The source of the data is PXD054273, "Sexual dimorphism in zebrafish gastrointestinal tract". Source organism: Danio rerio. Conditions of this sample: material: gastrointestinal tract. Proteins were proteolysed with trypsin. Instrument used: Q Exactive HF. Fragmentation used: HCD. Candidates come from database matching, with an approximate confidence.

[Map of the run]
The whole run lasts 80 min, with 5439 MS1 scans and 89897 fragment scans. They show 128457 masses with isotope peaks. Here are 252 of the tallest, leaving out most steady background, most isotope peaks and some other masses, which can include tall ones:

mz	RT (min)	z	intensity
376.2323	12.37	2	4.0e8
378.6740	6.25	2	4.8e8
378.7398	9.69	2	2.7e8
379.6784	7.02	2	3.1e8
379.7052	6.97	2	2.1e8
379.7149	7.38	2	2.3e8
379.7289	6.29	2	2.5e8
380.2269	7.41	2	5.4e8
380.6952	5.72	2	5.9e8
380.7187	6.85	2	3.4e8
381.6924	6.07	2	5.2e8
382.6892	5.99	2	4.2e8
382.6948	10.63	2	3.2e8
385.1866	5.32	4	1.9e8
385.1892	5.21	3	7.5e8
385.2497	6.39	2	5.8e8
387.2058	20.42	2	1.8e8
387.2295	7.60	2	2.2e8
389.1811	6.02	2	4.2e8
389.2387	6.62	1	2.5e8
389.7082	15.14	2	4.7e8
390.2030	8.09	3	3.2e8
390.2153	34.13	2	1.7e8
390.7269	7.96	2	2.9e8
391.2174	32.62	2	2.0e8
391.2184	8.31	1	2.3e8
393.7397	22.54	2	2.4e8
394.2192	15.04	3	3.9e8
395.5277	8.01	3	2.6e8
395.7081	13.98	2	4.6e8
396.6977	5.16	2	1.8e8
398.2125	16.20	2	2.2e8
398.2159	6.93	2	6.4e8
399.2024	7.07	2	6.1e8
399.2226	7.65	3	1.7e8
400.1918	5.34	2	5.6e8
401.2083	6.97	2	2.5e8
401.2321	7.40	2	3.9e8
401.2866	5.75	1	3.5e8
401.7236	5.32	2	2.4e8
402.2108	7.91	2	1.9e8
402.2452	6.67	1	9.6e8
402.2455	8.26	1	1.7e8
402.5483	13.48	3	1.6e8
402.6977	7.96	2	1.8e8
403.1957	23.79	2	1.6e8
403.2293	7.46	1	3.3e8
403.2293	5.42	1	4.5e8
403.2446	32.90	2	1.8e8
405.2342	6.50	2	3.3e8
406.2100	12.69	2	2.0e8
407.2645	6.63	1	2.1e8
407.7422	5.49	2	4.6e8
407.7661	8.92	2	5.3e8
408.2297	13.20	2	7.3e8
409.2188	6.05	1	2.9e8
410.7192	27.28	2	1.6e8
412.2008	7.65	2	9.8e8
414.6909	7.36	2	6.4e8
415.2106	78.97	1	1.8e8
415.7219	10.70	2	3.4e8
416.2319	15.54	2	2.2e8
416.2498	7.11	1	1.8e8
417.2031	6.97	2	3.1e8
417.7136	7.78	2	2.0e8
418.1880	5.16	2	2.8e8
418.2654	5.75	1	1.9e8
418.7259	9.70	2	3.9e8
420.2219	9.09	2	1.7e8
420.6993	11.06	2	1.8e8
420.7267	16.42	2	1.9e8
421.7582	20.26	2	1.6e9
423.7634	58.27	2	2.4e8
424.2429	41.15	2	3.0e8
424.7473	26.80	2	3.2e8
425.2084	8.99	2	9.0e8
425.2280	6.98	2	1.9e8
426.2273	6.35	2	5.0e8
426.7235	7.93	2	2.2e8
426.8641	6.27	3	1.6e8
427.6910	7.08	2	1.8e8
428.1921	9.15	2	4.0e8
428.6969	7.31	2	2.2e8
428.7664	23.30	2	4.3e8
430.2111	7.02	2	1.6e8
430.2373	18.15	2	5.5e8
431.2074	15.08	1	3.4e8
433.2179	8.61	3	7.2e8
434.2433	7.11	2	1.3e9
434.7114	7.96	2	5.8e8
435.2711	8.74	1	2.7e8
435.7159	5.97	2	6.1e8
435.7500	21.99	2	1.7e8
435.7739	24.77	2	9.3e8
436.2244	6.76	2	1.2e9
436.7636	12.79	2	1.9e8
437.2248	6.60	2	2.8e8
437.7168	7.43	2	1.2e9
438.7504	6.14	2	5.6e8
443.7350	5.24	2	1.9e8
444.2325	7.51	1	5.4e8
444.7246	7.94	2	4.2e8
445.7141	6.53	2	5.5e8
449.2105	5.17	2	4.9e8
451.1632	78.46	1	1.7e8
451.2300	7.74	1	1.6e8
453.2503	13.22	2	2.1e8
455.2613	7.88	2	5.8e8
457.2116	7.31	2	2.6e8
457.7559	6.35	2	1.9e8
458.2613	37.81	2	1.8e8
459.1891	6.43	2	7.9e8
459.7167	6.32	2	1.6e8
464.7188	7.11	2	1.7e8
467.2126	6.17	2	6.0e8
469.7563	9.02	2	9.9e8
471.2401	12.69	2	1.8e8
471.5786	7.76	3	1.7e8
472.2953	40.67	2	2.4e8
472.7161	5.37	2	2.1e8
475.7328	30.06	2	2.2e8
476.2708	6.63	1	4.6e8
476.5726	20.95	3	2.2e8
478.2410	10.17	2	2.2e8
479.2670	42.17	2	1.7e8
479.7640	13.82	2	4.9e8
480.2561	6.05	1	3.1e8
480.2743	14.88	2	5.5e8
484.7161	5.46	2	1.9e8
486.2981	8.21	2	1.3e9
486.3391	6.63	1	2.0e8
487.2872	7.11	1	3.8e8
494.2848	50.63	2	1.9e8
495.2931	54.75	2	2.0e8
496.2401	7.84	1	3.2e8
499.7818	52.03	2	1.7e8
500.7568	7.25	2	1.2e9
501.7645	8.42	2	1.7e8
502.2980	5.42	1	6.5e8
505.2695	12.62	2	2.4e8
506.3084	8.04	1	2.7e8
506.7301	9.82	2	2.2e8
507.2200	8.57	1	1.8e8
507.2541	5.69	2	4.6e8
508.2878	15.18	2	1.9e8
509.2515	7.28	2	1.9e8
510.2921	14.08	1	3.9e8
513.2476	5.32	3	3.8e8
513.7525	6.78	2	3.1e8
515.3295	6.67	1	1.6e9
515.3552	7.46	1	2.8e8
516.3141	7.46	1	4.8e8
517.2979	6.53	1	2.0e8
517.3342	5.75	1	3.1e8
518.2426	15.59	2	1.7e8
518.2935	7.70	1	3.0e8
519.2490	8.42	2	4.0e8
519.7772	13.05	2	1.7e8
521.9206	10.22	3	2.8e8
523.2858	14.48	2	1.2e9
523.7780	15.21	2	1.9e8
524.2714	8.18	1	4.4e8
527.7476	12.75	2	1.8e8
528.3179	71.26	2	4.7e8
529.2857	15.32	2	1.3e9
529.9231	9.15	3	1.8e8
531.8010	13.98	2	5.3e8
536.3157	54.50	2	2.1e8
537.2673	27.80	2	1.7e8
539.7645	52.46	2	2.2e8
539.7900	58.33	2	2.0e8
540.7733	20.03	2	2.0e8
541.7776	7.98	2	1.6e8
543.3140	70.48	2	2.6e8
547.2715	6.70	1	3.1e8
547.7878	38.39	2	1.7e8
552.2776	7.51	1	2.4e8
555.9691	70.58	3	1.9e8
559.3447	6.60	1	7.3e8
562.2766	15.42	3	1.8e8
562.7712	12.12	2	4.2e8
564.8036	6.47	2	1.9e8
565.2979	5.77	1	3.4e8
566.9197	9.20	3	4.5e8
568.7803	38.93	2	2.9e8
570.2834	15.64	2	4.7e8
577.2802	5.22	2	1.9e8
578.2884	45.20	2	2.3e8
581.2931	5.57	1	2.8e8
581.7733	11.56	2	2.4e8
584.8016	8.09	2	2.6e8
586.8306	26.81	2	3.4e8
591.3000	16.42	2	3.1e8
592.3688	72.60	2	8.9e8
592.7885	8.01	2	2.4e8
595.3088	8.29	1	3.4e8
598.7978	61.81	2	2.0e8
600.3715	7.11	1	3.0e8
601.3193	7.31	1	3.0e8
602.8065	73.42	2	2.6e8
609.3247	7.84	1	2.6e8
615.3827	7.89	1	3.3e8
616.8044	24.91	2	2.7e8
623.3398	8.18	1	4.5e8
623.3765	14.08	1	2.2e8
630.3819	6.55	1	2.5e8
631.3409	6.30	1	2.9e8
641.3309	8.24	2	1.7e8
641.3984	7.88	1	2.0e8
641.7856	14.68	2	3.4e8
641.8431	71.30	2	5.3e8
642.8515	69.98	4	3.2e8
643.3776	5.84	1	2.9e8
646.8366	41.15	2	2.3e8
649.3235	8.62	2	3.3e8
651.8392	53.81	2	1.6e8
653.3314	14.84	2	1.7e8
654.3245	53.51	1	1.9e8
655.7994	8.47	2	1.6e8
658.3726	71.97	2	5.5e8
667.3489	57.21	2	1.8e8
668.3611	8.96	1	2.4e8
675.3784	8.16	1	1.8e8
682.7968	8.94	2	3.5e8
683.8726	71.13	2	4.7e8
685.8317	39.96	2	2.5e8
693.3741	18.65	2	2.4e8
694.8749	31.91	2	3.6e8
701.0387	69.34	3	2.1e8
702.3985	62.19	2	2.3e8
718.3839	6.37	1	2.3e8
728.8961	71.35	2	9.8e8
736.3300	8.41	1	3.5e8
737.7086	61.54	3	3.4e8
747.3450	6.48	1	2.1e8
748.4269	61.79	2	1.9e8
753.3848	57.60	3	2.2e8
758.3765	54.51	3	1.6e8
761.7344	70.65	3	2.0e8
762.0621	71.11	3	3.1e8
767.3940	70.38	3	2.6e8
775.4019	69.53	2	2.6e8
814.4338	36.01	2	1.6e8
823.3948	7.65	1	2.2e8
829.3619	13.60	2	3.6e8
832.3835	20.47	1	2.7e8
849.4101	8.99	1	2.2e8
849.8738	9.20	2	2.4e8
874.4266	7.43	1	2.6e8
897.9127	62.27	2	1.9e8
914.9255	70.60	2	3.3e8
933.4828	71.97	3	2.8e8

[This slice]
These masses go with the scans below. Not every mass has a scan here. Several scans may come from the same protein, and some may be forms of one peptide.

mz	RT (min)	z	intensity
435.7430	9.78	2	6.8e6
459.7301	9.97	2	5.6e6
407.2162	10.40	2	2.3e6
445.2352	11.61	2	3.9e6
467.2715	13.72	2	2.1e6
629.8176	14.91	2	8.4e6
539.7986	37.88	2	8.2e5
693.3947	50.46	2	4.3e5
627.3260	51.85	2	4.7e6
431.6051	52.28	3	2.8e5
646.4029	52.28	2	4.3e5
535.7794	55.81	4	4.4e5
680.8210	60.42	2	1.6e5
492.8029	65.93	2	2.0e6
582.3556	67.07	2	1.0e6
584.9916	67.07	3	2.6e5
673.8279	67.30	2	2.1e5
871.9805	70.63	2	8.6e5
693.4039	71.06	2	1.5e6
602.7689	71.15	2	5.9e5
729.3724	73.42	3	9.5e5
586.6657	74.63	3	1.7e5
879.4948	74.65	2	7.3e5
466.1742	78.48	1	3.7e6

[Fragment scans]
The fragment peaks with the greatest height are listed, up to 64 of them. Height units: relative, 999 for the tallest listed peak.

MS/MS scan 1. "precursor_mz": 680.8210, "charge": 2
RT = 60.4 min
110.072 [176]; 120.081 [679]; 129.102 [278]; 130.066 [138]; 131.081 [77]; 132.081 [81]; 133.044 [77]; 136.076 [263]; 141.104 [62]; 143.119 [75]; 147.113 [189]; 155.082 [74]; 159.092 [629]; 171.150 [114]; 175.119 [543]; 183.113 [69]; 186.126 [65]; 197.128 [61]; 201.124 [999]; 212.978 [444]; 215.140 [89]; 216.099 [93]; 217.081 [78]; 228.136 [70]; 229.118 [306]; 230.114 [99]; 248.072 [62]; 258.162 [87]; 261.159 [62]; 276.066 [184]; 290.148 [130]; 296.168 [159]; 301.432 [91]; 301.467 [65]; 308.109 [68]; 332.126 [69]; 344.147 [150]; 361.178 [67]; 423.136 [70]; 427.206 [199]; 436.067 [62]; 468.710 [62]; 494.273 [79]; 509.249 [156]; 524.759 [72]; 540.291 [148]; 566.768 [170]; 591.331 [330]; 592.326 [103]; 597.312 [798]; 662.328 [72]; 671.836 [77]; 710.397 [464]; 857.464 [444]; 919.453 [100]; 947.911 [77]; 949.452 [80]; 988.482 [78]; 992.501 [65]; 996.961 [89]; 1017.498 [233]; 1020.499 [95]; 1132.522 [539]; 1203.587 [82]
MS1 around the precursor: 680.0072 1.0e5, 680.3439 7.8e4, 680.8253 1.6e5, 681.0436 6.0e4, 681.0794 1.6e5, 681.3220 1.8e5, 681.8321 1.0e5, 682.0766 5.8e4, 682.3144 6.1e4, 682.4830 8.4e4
Suggested sequence: DIDC[+57.0215]FLGLHDR
Probability: 0.99
Other possibilities: none found
Protein: Importin-7 (ipo7, Q6NYN3)
Labelled peaks:
- immonium H, 110.072
- immonium F, 120.081
- immonium C(cam), 133.044
- y1, 175.119
- a2, 201.124
- b2, 229.118
- DC[+57.0215]-28 internal, 248.072
- FL internal, 261.159
- DC[+57.0215] internal, 276.066
- y2, 290.148
- C[+57.0215]F internal, 308.109
- b3, 344.147
- DC[+57.0215]F internal, 423.136
- y3, 427.206
- y8^2, 509.249
- y4, 540.291
- y9^2, 566.768
- y5, 597.312
- y6, 710.397
- y7, 857.464
- y8, 1017.498
- y9, 1132.522

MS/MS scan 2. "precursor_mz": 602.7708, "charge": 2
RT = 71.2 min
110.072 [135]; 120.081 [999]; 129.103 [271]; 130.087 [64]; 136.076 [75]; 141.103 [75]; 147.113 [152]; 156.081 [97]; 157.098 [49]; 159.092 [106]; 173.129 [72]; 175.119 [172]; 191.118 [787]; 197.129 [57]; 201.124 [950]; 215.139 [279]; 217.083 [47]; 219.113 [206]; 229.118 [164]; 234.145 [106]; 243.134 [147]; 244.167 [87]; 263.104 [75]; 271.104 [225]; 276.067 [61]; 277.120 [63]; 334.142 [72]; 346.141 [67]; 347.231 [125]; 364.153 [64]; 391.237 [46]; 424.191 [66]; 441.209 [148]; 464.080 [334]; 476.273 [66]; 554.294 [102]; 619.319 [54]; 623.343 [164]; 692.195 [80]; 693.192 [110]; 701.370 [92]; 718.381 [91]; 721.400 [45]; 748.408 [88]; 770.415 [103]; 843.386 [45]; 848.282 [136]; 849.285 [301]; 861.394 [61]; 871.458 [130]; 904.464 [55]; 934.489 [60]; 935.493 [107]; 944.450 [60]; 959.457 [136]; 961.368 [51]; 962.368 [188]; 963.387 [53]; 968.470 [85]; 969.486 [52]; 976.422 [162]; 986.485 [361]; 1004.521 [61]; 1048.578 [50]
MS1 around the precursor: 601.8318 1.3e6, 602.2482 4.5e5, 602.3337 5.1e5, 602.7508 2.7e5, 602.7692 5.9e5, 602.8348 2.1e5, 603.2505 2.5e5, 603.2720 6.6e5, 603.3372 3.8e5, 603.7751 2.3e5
Relative to scan 1, the neutral mass is about 156.10 Da lighter. Recurring here: that scan's b2. Moved by the same mass: scan 1's y3 to 271.104 (y2 here), y5 to 441.209 (y4 here), y6 to 554.294 (y5 here), y8 to 861.394 (y7 here), y9 to 976.422 (y8 here).
Suggested sequence: DIDC[+57.0215]FLGLHD
Probability: 0.90
Other possibilities: none found
Protein: Importin-7 (ipo7, Q6NYN3)
Labelled peaks:
- immonium H, 110.072
- immonium F, 120.081
- a2, 201.124
- b2, 229.118
- y2, 271.104
- y4, 441.209
- y5, 554.294
- y7-18, 843.386
- y7, 861.394
- y8, 976.422

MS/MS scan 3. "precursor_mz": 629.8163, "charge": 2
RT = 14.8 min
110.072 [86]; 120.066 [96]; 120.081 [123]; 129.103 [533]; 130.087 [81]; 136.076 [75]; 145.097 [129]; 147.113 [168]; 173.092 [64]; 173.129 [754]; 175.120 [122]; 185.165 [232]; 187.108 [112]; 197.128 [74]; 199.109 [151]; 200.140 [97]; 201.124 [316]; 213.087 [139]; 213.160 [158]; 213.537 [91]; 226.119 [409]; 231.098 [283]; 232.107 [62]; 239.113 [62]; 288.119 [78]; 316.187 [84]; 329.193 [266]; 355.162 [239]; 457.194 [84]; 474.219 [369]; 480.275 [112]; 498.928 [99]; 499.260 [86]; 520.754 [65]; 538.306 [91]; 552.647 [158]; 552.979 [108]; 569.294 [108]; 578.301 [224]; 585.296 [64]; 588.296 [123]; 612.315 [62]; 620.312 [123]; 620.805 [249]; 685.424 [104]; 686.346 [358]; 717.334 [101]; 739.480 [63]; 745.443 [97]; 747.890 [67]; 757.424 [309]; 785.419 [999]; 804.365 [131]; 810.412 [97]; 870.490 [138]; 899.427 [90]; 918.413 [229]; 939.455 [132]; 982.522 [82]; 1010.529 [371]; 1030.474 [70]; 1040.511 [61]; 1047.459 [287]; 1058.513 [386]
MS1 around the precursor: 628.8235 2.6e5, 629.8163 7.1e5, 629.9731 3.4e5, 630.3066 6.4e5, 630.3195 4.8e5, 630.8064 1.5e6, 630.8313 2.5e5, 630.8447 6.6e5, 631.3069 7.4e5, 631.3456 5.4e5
Suggested sequence: TVVDRDVPQET
Probability: 0.98
Other possibilities: none found
Protein: Importin-7 (ipo7, Q6NYN3)
Labelled peaks:
- y1, 120.066
- a2, 173.129
- b2, 201.124
- y2-18, 231.098
- PQE internal, 355.162
- y4-17, 457.194
- y4, 474.219
- y9-18^2, 520.754
- b6, 686.346
- a7, 757.424
- b7, 785.419
- b9, 1010.529
- y9-18, 1040.511
- y9, 1058.513

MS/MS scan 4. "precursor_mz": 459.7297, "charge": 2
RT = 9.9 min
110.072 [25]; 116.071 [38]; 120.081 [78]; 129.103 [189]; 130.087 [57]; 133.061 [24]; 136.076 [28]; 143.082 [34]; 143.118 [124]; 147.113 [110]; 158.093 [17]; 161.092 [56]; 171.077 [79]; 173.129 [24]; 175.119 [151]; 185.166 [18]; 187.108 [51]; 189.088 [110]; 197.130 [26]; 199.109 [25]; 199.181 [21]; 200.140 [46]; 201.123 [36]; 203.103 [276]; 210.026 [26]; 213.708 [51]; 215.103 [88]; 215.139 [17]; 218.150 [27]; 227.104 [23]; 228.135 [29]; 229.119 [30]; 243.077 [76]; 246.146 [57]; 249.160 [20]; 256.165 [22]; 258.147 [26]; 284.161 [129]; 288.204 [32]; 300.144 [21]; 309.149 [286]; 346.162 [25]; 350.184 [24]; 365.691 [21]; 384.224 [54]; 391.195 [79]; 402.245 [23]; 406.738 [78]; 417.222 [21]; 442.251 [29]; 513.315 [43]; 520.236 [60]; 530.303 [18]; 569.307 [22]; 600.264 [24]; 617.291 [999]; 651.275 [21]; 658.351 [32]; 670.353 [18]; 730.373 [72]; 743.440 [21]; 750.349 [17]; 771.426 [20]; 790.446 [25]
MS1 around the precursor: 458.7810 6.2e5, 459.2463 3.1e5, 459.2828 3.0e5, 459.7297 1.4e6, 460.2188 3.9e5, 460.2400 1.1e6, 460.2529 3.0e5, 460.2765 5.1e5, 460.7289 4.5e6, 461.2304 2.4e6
Suggested sequence: STIPETDR
Probability: 0.99
Other possibilities: none found
Protein: Importin-7 (ipo7, Q6NYN3)
Labelled peaks:
- y1-17, 158.093
- a2, 161.092
- b2-18, 171.077
- y1, 175.119
- b2, 189.088
- TI-18 internal, 197.130
- PE-28 internal, 199.109
- TI internal, 215.139
- PE internal, 227.104
- b3-18, 284.161
- y5-18^2, 300.144
- y5^2, 309.149
- y6^2, 365.691
- y3, 391.195
- y4, 520.236
- y5-17, 600.264
- y5, 617.291
- y6, 730.373

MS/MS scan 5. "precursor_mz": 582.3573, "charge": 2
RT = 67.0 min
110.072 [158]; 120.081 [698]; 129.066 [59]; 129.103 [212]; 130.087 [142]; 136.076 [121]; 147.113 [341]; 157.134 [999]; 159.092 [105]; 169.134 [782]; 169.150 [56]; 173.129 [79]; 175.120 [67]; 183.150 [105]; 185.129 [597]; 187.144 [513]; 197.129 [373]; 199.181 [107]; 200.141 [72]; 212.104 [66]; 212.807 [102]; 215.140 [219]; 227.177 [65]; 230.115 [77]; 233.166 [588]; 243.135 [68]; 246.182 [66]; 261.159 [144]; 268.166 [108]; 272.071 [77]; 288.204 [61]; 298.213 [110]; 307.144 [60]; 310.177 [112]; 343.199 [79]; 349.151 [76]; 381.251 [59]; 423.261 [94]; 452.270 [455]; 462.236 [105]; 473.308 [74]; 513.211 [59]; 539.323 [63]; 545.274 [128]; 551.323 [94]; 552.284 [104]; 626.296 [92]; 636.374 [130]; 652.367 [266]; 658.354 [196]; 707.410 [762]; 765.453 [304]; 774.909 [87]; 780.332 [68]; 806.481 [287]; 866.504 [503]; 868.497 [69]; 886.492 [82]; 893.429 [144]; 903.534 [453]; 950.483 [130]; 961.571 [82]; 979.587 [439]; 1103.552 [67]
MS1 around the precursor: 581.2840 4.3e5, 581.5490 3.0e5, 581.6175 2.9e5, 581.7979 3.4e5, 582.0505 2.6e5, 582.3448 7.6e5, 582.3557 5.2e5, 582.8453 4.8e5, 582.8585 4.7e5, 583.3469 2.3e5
Suggested sequence: AILTLTQLYK
Probability: 0.99
Other possibilities: none found
Protein: Symplekin (sympk, A0A0R4I9D6)
Labelled peaks:
- y1-18, 129.103
- y1-17, 130.087
- immonium Y, 136.076
- y1, 147.113
- a2, 157.134
- b2, 185.129
- b3, 298.213
- y2, 310.177
- LTQ internal, 343.199
- b4-18, 381.251
- y3, 423.261
- y4, 551.323
- y5, 652.367
- y6, 765.453
- y7, 866.504
- y8-18, 961.571
- y8, 979.587

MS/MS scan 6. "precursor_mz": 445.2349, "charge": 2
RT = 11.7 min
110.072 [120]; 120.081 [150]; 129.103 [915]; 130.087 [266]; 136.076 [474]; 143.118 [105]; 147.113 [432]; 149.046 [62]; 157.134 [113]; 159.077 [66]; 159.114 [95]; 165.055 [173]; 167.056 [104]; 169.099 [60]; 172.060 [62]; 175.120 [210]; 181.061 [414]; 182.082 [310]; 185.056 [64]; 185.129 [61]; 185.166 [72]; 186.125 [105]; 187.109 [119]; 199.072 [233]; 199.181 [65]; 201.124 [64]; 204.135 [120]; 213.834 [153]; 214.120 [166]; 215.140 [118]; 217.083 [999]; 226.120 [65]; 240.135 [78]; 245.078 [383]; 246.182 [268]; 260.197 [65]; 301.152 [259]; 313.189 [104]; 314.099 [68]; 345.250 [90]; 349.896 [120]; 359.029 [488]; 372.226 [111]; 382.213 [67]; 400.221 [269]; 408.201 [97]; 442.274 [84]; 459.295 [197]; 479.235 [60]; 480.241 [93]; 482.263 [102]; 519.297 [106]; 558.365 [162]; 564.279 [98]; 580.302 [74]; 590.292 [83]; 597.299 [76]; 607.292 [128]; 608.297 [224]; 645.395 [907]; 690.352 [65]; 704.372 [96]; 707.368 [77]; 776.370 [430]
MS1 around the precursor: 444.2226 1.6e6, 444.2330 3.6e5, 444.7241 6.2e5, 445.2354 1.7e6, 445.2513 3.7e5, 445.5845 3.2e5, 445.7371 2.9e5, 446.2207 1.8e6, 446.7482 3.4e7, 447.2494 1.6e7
Suggested sequence: DESVNVVK
Probability: 0.98
Other possibilities: none found
Protein: Symplekin (sympk, A0A0R4I9D6)
Labelled peaks:
- y1-18, 129.103
- y1-17, 130.087
- y1, 147.113
- a2, 217.083
- b2, 245.078
- y2, 246.182
- SVN internal, 301.152
- VNV internal, 313.189
- b3-18, 314.099
- y3, 345.250
- SVNV internal, 400.221
- y4, 459.295
- y5, 558.365
- y6, 645.395

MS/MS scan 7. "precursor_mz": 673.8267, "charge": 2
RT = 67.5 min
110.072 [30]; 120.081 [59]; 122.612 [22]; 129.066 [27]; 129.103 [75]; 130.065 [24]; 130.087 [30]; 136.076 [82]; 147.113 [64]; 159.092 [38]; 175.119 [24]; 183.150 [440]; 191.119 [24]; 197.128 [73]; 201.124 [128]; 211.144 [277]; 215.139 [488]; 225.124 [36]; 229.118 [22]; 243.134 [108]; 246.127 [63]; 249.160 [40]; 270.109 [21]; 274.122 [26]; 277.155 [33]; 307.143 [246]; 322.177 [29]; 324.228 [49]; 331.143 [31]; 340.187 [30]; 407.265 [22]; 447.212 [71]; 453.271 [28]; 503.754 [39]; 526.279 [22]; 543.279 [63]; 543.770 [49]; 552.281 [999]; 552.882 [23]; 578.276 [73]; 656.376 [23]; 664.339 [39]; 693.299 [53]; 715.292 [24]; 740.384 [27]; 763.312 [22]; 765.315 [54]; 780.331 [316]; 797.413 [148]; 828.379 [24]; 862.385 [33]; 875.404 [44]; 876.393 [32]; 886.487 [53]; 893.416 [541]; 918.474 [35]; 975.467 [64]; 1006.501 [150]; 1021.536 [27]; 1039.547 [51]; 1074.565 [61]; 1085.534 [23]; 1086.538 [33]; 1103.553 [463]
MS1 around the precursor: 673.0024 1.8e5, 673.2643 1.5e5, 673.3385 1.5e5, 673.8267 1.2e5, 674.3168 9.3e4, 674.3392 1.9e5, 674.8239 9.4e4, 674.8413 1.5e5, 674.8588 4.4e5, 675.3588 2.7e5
Suggested sequence: YLEIIYNMC[+57.0215]K
Probability: 0.90
Other possibilities: none found
Protein: Importin-7 (ipo7, Q6NYN3)
Labelled peaks:
- y1-18, 129.103
- y1-17, 130.087
- immonium Y, 136.076
- y1, 147.113
- a2, 249.160
- b2, 277.155
- y2, 307.143
- y5, 715.292
- y6, 828.379

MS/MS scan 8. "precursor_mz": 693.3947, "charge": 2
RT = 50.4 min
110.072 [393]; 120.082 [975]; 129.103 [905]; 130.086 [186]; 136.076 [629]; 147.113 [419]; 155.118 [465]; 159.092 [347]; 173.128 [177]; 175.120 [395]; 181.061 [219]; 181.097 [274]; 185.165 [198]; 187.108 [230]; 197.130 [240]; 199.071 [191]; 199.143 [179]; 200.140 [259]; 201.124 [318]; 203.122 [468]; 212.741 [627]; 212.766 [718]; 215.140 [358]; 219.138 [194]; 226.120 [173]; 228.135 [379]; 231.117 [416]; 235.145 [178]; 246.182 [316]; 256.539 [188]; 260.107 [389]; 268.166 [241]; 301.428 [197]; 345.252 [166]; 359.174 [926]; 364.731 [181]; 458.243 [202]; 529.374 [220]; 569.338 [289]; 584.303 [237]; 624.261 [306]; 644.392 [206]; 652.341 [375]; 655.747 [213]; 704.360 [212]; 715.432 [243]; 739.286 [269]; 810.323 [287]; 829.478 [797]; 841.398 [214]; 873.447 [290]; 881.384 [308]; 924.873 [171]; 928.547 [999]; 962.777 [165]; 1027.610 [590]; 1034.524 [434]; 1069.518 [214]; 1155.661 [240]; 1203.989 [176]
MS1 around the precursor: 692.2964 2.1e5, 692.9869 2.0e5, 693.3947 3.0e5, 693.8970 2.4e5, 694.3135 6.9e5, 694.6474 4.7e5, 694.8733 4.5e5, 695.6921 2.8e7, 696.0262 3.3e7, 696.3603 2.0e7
Suggested sequence: VMQVVNADAIVVK
Probability: 0.99
Other possibilities: none found
Protein: Staphylococcal nuclease domain-containing protein 1 (snd1, Q7ZT42)
Labelled peaks:
- y1-18, 129.103
- y1-17, 130.086
- y1, 147.113
- a2, 203.122
- b2, 231.117
- y2, 246.182
- y3, 345.252
- b3, 359.174
- b4, 458.243
- y5, 529.374
- y11-18^2, 569.338
- y6, 644.392
- y7, 715.432
- y8, 829.478
- y9, 928.547
- y10, 1027.610
- y11, 1155.661

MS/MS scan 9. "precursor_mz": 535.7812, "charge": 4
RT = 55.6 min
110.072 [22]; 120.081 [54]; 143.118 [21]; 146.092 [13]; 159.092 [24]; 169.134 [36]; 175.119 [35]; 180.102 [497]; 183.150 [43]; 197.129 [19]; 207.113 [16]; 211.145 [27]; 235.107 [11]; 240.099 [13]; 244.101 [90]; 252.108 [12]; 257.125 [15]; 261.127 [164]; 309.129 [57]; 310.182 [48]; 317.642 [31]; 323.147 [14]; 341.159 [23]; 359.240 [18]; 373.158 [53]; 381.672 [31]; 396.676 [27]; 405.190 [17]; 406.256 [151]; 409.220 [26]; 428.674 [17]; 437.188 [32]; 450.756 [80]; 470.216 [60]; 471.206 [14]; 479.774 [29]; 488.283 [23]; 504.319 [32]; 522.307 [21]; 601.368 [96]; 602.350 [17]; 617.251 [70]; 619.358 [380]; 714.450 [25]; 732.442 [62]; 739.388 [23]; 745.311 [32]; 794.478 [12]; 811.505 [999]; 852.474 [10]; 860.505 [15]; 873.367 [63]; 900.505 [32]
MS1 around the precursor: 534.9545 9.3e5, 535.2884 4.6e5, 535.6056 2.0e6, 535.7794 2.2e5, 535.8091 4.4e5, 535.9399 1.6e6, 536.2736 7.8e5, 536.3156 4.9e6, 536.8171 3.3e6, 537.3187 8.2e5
Suggested sequence: not identified
Several fragments fit a peptide of similar m/z: LM[+15.9949]PILEAIR, 2+, precursor 536.32. Ions: y1 175.119, b2 261.127, y3 359.240, y4 488.283, y5 601.368, y6 714.450, y7 811.505

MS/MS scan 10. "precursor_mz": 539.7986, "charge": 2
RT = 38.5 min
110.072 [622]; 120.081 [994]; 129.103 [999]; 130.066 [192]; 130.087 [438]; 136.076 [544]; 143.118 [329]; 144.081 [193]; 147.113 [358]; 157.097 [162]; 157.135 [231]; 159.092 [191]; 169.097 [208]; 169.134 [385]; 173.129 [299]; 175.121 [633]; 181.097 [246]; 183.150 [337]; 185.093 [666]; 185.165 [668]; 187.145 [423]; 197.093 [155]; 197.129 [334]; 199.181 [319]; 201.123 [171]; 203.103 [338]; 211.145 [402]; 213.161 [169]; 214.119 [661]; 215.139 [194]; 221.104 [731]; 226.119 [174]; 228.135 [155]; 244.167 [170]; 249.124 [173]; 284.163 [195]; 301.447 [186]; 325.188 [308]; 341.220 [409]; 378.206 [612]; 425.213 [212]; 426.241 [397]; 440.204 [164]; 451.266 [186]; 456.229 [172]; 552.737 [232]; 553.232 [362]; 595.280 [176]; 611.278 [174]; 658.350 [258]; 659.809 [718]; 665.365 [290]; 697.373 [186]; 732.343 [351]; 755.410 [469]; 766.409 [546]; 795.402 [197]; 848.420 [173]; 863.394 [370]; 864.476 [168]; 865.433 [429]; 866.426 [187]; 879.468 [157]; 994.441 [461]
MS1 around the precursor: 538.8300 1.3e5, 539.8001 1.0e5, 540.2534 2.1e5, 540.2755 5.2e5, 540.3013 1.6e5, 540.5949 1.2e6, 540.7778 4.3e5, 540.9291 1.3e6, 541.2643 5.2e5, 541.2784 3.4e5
Suggested sequence: VNVTVDYIR
Probability: 0.80
Other possibilities: other (prob. 0.20)
Protein: Staphylococcal nuclease domain-containing protein 1 (snd1, Q7ZT42), if the peptide is right
Labelled peaks:
- immonium Y, 136.076
- y1, 175.121
- b2-17, 197.093
- b2, 214.119
- y3, 451.266
- y5, 665.365
- y6, 766.409

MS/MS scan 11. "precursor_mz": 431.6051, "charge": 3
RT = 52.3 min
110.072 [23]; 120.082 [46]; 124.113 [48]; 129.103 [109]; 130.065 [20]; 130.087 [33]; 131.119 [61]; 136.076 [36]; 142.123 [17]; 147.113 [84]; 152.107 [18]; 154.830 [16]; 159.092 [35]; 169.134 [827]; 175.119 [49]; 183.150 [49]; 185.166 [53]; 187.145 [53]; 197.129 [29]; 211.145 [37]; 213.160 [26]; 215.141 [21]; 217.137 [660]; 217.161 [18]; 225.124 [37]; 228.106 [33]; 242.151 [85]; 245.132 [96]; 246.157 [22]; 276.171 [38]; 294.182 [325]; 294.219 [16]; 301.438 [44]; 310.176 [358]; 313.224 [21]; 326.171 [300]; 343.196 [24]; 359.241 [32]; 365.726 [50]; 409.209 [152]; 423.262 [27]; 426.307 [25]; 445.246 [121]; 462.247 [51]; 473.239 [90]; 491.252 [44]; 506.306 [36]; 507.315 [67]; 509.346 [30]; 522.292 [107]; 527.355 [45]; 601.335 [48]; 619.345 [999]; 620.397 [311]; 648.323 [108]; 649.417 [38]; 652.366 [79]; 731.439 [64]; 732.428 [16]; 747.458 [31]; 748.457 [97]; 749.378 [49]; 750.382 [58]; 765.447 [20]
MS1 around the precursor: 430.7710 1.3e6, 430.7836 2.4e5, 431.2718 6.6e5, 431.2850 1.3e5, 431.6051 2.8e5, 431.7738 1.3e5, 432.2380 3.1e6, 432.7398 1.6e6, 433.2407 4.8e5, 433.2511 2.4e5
Suggested sequence: KAILTLTQLYK selected as M+1
Probability: 0.90
Other possibilities: none found
Protein: Symplekin (sympk, A0A0R4I9D6)
Labelled peaks:
- y1-18, 129.103
- y1-17, 130.087
- immonium Y, 136.076
- y1, 147.113
- y2, 310.176
- b3, 313.224
- y3, 423.262
- b4, 426.307
- b5-18, 509.346
- b5, 527.355
- y5, 652.366
- y6, 765.447

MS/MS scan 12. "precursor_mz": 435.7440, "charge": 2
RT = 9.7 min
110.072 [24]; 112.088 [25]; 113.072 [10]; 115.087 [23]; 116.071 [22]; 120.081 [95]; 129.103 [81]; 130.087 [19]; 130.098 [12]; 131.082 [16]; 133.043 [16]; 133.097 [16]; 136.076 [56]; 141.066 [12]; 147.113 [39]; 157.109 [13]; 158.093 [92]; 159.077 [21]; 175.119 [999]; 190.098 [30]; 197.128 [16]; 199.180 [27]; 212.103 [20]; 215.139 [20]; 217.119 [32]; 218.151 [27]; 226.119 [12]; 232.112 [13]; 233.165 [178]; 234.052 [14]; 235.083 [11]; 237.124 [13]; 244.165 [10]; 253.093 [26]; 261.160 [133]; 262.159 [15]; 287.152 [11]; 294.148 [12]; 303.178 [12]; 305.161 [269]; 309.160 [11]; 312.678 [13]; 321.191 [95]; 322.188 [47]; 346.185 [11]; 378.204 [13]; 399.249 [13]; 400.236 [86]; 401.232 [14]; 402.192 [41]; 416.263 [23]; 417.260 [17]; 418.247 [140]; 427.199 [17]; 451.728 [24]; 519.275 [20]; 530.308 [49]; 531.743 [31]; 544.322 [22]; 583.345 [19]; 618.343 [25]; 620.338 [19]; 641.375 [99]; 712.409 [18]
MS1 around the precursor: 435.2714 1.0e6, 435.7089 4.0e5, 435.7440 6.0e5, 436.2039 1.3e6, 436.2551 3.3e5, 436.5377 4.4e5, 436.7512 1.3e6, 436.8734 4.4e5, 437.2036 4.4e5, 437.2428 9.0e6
Suggested sequence: ASAPQLQR
Probability: 0.99
Other possibilities: none found
Protein: Staphylococcal nuclease domain-containing protein 1 (snd1, Q7ZT42)
Labelled peaks:
- immonium R-17, 112.088
- a2, 131.082
- b2-18, 141.066
- y1-18, 157.109
- y1-17, 158.093
- b2, 159.077
- y1, 175.119
- b3-18, 212.103
- PQ internal, 226.119
- y2, 303.178
- b4-18, 309.160
- y5-17^2, 312.678
- y5^2, 321.191
- y3, 416.263
- y4, 544.322
- y5, 641.375
- y6, 712.409

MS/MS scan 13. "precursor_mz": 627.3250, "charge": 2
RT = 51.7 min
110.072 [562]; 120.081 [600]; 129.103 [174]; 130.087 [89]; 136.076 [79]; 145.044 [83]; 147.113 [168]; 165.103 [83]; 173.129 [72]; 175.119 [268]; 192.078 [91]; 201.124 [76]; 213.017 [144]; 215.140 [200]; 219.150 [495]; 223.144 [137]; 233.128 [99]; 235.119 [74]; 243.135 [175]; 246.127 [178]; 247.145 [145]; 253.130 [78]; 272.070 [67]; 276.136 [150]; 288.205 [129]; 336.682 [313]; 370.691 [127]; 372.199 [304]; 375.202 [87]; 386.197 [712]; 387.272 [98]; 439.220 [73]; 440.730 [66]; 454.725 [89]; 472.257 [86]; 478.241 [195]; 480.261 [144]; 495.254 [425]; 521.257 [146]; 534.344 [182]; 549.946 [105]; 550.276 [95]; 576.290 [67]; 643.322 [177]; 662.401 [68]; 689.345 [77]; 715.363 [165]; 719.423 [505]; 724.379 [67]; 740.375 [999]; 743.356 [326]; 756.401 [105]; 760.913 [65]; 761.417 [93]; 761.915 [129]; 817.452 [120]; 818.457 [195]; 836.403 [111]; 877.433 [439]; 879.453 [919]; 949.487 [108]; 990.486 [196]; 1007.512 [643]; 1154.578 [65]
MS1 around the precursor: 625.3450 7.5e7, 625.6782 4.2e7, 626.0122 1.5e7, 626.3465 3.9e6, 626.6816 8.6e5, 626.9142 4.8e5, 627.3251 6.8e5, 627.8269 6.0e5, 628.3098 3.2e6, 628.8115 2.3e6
Suggested sequence: VFQC[+57.0215]GQFVIR
Probability: 0.99
Other possibilities: none found
Protein: Mitochondrial import receptor subunit TOM7 homolog (tomm7, Q0P4E8)
Labelled peaks:
- immonium F, 120.081
- y1, 175.119
- a2, 219.150
- b2, 247.145
- y2, 288.205
- b3, 375.202
- y3, 387.272
- y4, 534.344
- y5, 662.401
- y6, 719.423
- y7, 879.453
- y8-17, 990.486
- y8, 1007.512
- y9, 1154.578

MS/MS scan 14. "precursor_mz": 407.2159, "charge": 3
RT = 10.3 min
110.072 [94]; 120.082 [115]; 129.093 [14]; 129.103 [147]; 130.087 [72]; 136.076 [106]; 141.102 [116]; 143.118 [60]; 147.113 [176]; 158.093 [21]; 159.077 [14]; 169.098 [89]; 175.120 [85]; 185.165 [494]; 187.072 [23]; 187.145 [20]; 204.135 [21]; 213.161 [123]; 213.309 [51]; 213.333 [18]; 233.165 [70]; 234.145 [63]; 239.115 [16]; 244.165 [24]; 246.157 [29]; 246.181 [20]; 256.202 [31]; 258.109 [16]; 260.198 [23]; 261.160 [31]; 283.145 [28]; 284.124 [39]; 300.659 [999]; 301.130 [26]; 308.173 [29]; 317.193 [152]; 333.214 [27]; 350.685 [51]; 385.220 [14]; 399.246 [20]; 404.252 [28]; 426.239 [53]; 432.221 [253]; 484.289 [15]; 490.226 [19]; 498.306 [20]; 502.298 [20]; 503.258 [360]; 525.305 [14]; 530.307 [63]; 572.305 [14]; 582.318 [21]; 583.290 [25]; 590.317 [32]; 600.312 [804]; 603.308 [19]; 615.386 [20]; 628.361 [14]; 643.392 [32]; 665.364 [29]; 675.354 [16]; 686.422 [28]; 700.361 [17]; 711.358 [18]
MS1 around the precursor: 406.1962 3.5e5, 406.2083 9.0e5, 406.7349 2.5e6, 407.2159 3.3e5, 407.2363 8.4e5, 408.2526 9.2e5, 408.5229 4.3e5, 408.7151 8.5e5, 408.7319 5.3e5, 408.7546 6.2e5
Suggested sequence: no peptide assigned

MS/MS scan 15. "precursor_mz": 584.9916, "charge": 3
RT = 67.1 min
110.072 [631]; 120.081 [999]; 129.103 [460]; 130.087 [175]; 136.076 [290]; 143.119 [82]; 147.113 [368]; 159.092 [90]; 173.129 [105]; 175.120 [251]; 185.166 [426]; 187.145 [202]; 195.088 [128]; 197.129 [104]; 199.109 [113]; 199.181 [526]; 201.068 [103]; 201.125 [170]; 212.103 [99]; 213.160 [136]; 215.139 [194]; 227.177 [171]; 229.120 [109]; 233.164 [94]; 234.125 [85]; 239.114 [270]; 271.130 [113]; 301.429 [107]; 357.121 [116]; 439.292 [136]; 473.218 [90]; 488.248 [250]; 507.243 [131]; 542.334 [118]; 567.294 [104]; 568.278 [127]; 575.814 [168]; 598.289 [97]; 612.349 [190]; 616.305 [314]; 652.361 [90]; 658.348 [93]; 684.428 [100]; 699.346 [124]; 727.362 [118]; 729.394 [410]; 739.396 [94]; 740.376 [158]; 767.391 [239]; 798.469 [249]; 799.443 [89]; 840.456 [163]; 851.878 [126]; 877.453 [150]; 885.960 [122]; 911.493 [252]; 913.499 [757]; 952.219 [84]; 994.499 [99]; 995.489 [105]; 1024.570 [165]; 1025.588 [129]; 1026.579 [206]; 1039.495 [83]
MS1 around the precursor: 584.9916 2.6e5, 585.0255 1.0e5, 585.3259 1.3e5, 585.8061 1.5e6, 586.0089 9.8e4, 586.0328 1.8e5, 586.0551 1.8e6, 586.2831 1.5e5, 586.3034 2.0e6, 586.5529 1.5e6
Suggested sequence: IRDNIVEAIIQSPER
Probability: 0.99
Other possibilities: none found
Protein: Importin-7 (ipo7, Q6NYN3)
Labelled peaks:
- y1, 175.120
- y4, 488.248
- y5-18, 598.289
- b5, 612.349
- y5, 616.305
- y6, 729.394
- b7, 840.456
- b8, 911.493
- y8, 913.499
- b9, 1024.570

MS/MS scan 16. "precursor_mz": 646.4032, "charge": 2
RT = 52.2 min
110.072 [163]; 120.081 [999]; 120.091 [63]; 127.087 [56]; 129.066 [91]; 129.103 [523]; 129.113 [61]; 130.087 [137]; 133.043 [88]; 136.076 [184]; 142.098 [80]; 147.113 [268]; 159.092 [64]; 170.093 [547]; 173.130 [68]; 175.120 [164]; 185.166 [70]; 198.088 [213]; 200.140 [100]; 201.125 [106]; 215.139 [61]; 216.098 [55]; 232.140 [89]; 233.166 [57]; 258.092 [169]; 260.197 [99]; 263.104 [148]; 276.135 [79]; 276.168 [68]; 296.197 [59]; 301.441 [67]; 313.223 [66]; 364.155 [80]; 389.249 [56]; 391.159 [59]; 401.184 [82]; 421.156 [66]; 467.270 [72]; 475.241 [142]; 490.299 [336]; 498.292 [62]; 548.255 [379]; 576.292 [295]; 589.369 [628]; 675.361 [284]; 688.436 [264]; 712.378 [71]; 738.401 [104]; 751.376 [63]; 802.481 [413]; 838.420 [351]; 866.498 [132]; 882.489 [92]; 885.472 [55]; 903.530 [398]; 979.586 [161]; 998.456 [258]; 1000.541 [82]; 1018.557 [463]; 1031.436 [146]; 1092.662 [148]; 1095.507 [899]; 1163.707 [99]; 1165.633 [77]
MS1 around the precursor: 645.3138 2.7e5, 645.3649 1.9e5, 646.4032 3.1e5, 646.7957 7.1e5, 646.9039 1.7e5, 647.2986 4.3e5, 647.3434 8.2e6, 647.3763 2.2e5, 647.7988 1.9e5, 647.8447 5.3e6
Against scan 5, the neutral mass is about 128.09 Da heavier. Recurring here: scan 5's y1, y7 and y8. Moved by the same mass: scan 5's b2 to 313.223 (b3 here).
Suggested sequence: KAILTLTQLYK
Probability: 0.90
Other possibilities: none found
Protein: Symplekin (sympk, A0A0R4I9D6)
Labelled peaks:
- y1-18, 129.103
- y1-17, 130.087
- immonium Y, 136.076
- y1, 147.113
- b2, 200.140
- b3-17, 296.197
- b3, 313.223
- y8^2, 490.299
- y7, 866.498
- y8, 979.586
- y9, 1092.662
- y10, 1163.707
Another precursor seems to contribute: GAFDTNVVTLTR, 2+, precursor 647.34. Ions: b2 129.066, y1 175.120, b3 276.135, y2 276.168, y3 389.249, b4 391.159, y5 589.369, y6 688.436, y7 802.481, y8 903.530, y9 1018.557

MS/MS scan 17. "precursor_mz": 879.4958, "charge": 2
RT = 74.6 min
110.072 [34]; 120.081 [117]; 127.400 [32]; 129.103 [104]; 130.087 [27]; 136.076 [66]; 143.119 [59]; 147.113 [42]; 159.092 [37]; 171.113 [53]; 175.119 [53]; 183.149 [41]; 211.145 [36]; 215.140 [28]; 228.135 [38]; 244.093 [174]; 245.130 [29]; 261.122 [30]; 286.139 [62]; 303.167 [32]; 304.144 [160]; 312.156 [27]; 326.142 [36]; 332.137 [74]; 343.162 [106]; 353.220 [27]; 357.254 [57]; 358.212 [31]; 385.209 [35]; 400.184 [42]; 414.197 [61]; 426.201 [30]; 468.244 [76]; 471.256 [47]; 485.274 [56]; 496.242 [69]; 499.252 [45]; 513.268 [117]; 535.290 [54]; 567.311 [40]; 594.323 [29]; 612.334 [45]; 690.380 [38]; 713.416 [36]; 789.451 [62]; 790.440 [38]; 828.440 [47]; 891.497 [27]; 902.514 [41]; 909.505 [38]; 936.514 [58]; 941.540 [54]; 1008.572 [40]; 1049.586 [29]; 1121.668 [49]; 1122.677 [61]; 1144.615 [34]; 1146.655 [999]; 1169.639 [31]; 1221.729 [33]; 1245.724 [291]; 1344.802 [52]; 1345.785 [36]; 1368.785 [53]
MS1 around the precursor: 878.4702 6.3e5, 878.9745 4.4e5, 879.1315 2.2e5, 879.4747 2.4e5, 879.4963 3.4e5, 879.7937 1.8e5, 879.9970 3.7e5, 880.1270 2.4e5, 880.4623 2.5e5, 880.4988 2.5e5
Suggested sequence: GIDQVVPLFVTTALER
Probability: 0.99
Other possibilities: none found
Protein: Importin-7 (ipo7, Q6NYN3)
Labelled peaks:
- immonium F, 120.081
- a2, 143.119
- b2, 171.113
- y1, 175.119
- PL-28 internal, 183.149
- PL internal, 211.145
- QV internal, 228.135
- DQ internal, 244.093
- b3, 286.139
- DQV internal, 343.162
- PLF internal, 358.212
- b4, 414.197
- y4-17, 471.256
- a5, 485.274
- b5-17, 496.242
- b5, 513.268
- b6-18, 594.323
- b6, 612.334
- y6, 690.380
- y7, 789.451
- y8, 936.514
- y9, 1049.586
- y10, 1146.655
- y11, 1245.724
- y12, 1344.802

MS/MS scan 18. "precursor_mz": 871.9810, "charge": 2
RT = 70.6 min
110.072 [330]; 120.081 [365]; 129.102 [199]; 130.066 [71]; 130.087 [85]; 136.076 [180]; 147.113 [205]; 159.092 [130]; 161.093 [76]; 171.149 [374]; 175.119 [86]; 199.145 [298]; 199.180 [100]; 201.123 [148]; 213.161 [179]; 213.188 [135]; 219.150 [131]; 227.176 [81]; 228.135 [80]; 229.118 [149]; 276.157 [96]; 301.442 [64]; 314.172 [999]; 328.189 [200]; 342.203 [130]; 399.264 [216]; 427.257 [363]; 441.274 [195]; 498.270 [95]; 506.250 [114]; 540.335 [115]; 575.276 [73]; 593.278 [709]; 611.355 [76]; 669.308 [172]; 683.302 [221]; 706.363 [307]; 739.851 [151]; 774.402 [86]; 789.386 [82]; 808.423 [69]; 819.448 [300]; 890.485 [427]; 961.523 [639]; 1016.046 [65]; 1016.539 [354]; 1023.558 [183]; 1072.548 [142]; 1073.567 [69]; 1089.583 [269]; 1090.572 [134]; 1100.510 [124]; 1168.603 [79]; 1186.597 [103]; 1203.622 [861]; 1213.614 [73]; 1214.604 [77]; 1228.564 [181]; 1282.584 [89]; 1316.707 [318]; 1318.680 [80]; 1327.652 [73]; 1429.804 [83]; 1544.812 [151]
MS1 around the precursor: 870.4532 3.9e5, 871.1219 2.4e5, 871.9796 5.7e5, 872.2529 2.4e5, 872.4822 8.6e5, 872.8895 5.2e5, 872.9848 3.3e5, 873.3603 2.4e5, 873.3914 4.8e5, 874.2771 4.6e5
Suggested sequence: VVDLLNQAALISTEEK
Probability: 0.99
Other possibilities: none found
Protein: Symplekin (sympk, A0A0R4I9D6)
Labelled peaks:
- y1-18, 129.102
- y1-17, 130.087
- y1, 147.113
- a2, 171.149
- b2, 199.145
- LL-28 internal, 199.180
- IS internal, 201.123
- LL internal, 227.176
- LN internal, 228.135
- DL internal, 229.118
- y2, 276.157
- b3, 314.172
- VDL internal, 328.189
- DLL internal, 342.203
- a4, 399.264
- b4, 427.257
- VDLL internal, 441.274
- y4, 506.250
- y5, 593.278
- y6, 706.363
- y7, 819.448
- y8, 890.485
- y9, 961.523
- y10-17, 1072.548
- y10, 1089.583
- y11-17, 1186.597
- y11, 1203.622
- y12, 1316.707
- y13, 1429.804
- y14, 1544.812

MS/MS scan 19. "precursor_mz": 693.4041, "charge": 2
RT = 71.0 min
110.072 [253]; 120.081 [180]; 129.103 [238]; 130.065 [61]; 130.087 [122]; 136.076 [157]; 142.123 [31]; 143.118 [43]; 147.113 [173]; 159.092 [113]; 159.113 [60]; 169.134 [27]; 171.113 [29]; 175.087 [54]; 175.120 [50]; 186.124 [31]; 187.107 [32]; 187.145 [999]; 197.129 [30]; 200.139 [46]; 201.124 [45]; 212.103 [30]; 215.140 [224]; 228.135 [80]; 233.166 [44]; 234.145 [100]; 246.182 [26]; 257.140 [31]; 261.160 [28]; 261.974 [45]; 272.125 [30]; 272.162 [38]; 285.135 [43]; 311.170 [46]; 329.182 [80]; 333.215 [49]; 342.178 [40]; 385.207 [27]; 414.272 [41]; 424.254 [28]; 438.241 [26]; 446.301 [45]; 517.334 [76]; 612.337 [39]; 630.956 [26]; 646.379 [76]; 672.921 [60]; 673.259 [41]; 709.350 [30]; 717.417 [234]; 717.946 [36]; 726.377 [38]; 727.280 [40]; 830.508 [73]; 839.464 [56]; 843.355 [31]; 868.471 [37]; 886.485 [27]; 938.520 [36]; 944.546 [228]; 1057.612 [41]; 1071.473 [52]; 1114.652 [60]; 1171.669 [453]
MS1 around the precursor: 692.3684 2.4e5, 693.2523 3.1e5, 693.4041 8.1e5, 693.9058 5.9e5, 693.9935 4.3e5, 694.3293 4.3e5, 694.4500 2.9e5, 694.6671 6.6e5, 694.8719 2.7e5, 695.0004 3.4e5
Suggested sequence: TIGGINIAEALVSK
Probability: 0.99
Other possibilities: none found
Protein: Staphylococcal nuclease domain-containing protein 1 (snd1, Q7ZT42)
Labelled peaks:
- y1-18, 129.103
- y1-17, 130.087
- IG-28 internal, 143.118
- y1, 147.113
- VS-28 internal, 159.113
- IG internal, 171.113
- VS internal, 187.107
- a2, 187.145
- b2-18, 197.129
- IN-28 internal, 200.139
- b2, 215.140
- IN internal, 228.135
- y2, 234.145
- AEA internal, 272.125
- b3, 272.162
- b4-18, 311.170
- b4, 329.182
- y3, 333.215
- GGIN internal, 342.178
- IAEA internal, 385.207
- b5-18, 424.254
- y4, 446.301
- y5, 517.334
- y6, 646.379
- y7, 717.417
- y8, 830.508
- y9, 944.546
- y11, 1114.652
- y12, 1171.669

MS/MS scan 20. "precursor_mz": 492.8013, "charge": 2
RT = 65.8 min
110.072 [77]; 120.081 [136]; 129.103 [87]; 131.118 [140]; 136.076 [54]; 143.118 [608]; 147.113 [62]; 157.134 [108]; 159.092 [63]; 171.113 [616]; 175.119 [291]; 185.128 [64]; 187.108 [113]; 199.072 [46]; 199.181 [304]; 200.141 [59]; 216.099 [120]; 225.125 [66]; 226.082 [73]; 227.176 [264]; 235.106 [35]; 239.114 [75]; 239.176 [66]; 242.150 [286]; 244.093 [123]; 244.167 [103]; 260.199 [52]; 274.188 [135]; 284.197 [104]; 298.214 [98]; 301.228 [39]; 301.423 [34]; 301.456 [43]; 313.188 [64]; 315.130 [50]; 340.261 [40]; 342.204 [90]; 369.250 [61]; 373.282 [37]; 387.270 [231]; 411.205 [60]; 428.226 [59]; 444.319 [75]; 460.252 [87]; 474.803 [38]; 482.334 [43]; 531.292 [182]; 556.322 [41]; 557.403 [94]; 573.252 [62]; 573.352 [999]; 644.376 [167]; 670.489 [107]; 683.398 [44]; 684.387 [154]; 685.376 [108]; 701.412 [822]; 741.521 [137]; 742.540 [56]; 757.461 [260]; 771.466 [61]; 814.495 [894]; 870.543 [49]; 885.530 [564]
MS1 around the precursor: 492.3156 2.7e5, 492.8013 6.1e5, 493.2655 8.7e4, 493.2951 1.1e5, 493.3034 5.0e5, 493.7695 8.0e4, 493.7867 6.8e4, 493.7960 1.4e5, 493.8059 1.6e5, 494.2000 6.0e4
Suggested sequence: VALQWLVR
Probability: 0.98
Other possibilities: none found
Protein: Symplekin (sympk, A0A0R4I9D6)
Labelled peaks:
- a2, 143.118
- AL-28 internal, 157.134
- immonium W, 159.092
- b2, 171.113
- y1, 175.119
- AL internal, 185.128
- LQ internal, 242.150
- y2, 274.188
- b3, 284.197
- ALQ internal, 313.188
- y3, 387.270
- y4-17, 556.322
- y4, 573.352
- y5-17, 684.387
- y5, 701.412
- y6, 814.495
- y7, 885.530

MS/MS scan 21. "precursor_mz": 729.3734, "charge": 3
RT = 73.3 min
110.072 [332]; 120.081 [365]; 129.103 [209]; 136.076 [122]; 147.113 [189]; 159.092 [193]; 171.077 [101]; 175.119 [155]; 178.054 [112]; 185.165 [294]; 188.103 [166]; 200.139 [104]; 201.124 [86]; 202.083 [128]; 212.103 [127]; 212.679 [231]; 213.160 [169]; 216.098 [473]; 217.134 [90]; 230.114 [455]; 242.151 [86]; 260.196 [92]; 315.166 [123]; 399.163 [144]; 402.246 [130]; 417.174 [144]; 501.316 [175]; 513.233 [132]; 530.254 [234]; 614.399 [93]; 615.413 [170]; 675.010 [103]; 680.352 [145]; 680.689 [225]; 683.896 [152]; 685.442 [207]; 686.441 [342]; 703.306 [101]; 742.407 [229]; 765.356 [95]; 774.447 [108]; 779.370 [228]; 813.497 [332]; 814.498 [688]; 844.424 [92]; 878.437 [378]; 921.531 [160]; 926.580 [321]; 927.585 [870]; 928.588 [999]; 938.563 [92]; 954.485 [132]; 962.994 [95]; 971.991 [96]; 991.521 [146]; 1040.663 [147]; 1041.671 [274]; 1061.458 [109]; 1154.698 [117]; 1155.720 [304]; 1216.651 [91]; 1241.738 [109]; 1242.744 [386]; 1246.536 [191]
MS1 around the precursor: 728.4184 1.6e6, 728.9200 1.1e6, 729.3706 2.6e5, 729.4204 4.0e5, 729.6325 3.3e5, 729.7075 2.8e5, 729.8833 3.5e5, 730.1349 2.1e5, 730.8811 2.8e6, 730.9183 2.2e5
Suggested sequence: FPNNTEPITNHFISQWLK
Probability: 0.90
Other possibilities: none found
Protein: Importin-7 (ipo7, Q6NYN3)
Labelled peaks:
- immonium H, 110.072
- immonium F, 120.081
- y1-18, 129.103
- y1, 147.113
- immonium W, 159.092
- a2, 217.134
- y2, 260.196
- y17^3, 680.352
- y17^3 M+1, 680.689
- b6, 703.306
- y12^2, 742.407
- y6, 774.447
- y7, 921.531
- y16-17^2, 962.994

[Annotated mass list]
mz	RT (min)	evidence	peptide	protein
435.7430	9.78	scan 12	ASAPQLQR	snd1
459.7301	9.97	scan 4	STIPETDR	ipo7
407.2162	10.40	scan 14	unknown	-
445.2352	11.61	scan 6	DESVNVVK	sympk
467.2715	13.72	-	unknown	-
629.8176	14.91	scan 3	TVVDRDVPQET	ipo7
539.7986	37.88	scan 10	VNVTVDYIR (uncertain)	snd1, if the peptide is right
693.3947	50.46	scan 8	VMQVVNADAIVVK	snd1
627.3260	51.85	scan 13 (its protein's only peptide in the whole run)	VFQC[+57.0215]GQFVIR	tomm7 (rests on one peptide)
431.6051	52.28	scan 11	KAILTLTQLYK selected as M+1	sympk
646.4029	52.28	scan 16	KAILTLTQLYK	sympk
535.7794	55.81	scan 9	unknown	-
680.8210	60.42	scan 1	DIDC[+57.0215]FLGLHDR	ipo7
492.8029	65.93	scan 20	VALQWLVR	sympk
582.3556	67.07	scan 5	AILTLTQLYK	sympk
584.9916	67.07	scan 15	IRDNIVEAIIQSPER	ipo7
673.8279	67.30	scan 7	YLEIIYNMC[+57.0215]K	ipo7
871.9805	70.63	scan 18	VVDLLNQAALISTEEK	sympk
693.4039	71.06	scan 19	TIGGINIAEALVSK	snd1
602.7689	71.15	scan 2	DIDC[+57.0215]FLGLHD	ipo7
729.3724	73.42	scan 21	FPNNTEPITNHFISQWLK	ipo7
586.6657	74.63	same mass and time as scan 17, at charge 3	GIDQVVPLFVTTALER	ipo7
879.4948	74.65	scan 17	GIDQVVPLFVTTALER	ipo7
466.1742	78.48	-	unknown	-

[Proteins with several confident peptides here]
- Scans 1, 2, 3, 4, 7, 15, 17 and 21: 8 peptides of Importin-7 (ipo7, Q6NYN3). These scans cover residues 81-88, 91-105, 234-244, 714-723, 753-768 and 806-834 of its 1039 residues.
- Scans 5, 6, 11, 16, 18 and 20: 5 peptides of Symplekin (sympk, A0A0R4I9D6). These scans cover residues 31-46 and 115-141 of its 1248 residues.
- Scans 8, 12 and 19: 3 peptides of Staphylococcal nuclease domain-containing protein 1 (snd1, Q7ZT42). These scans cover residues 14-21, 348-360 and 447-460 of its 897 residues. Scan 10 may belong here too.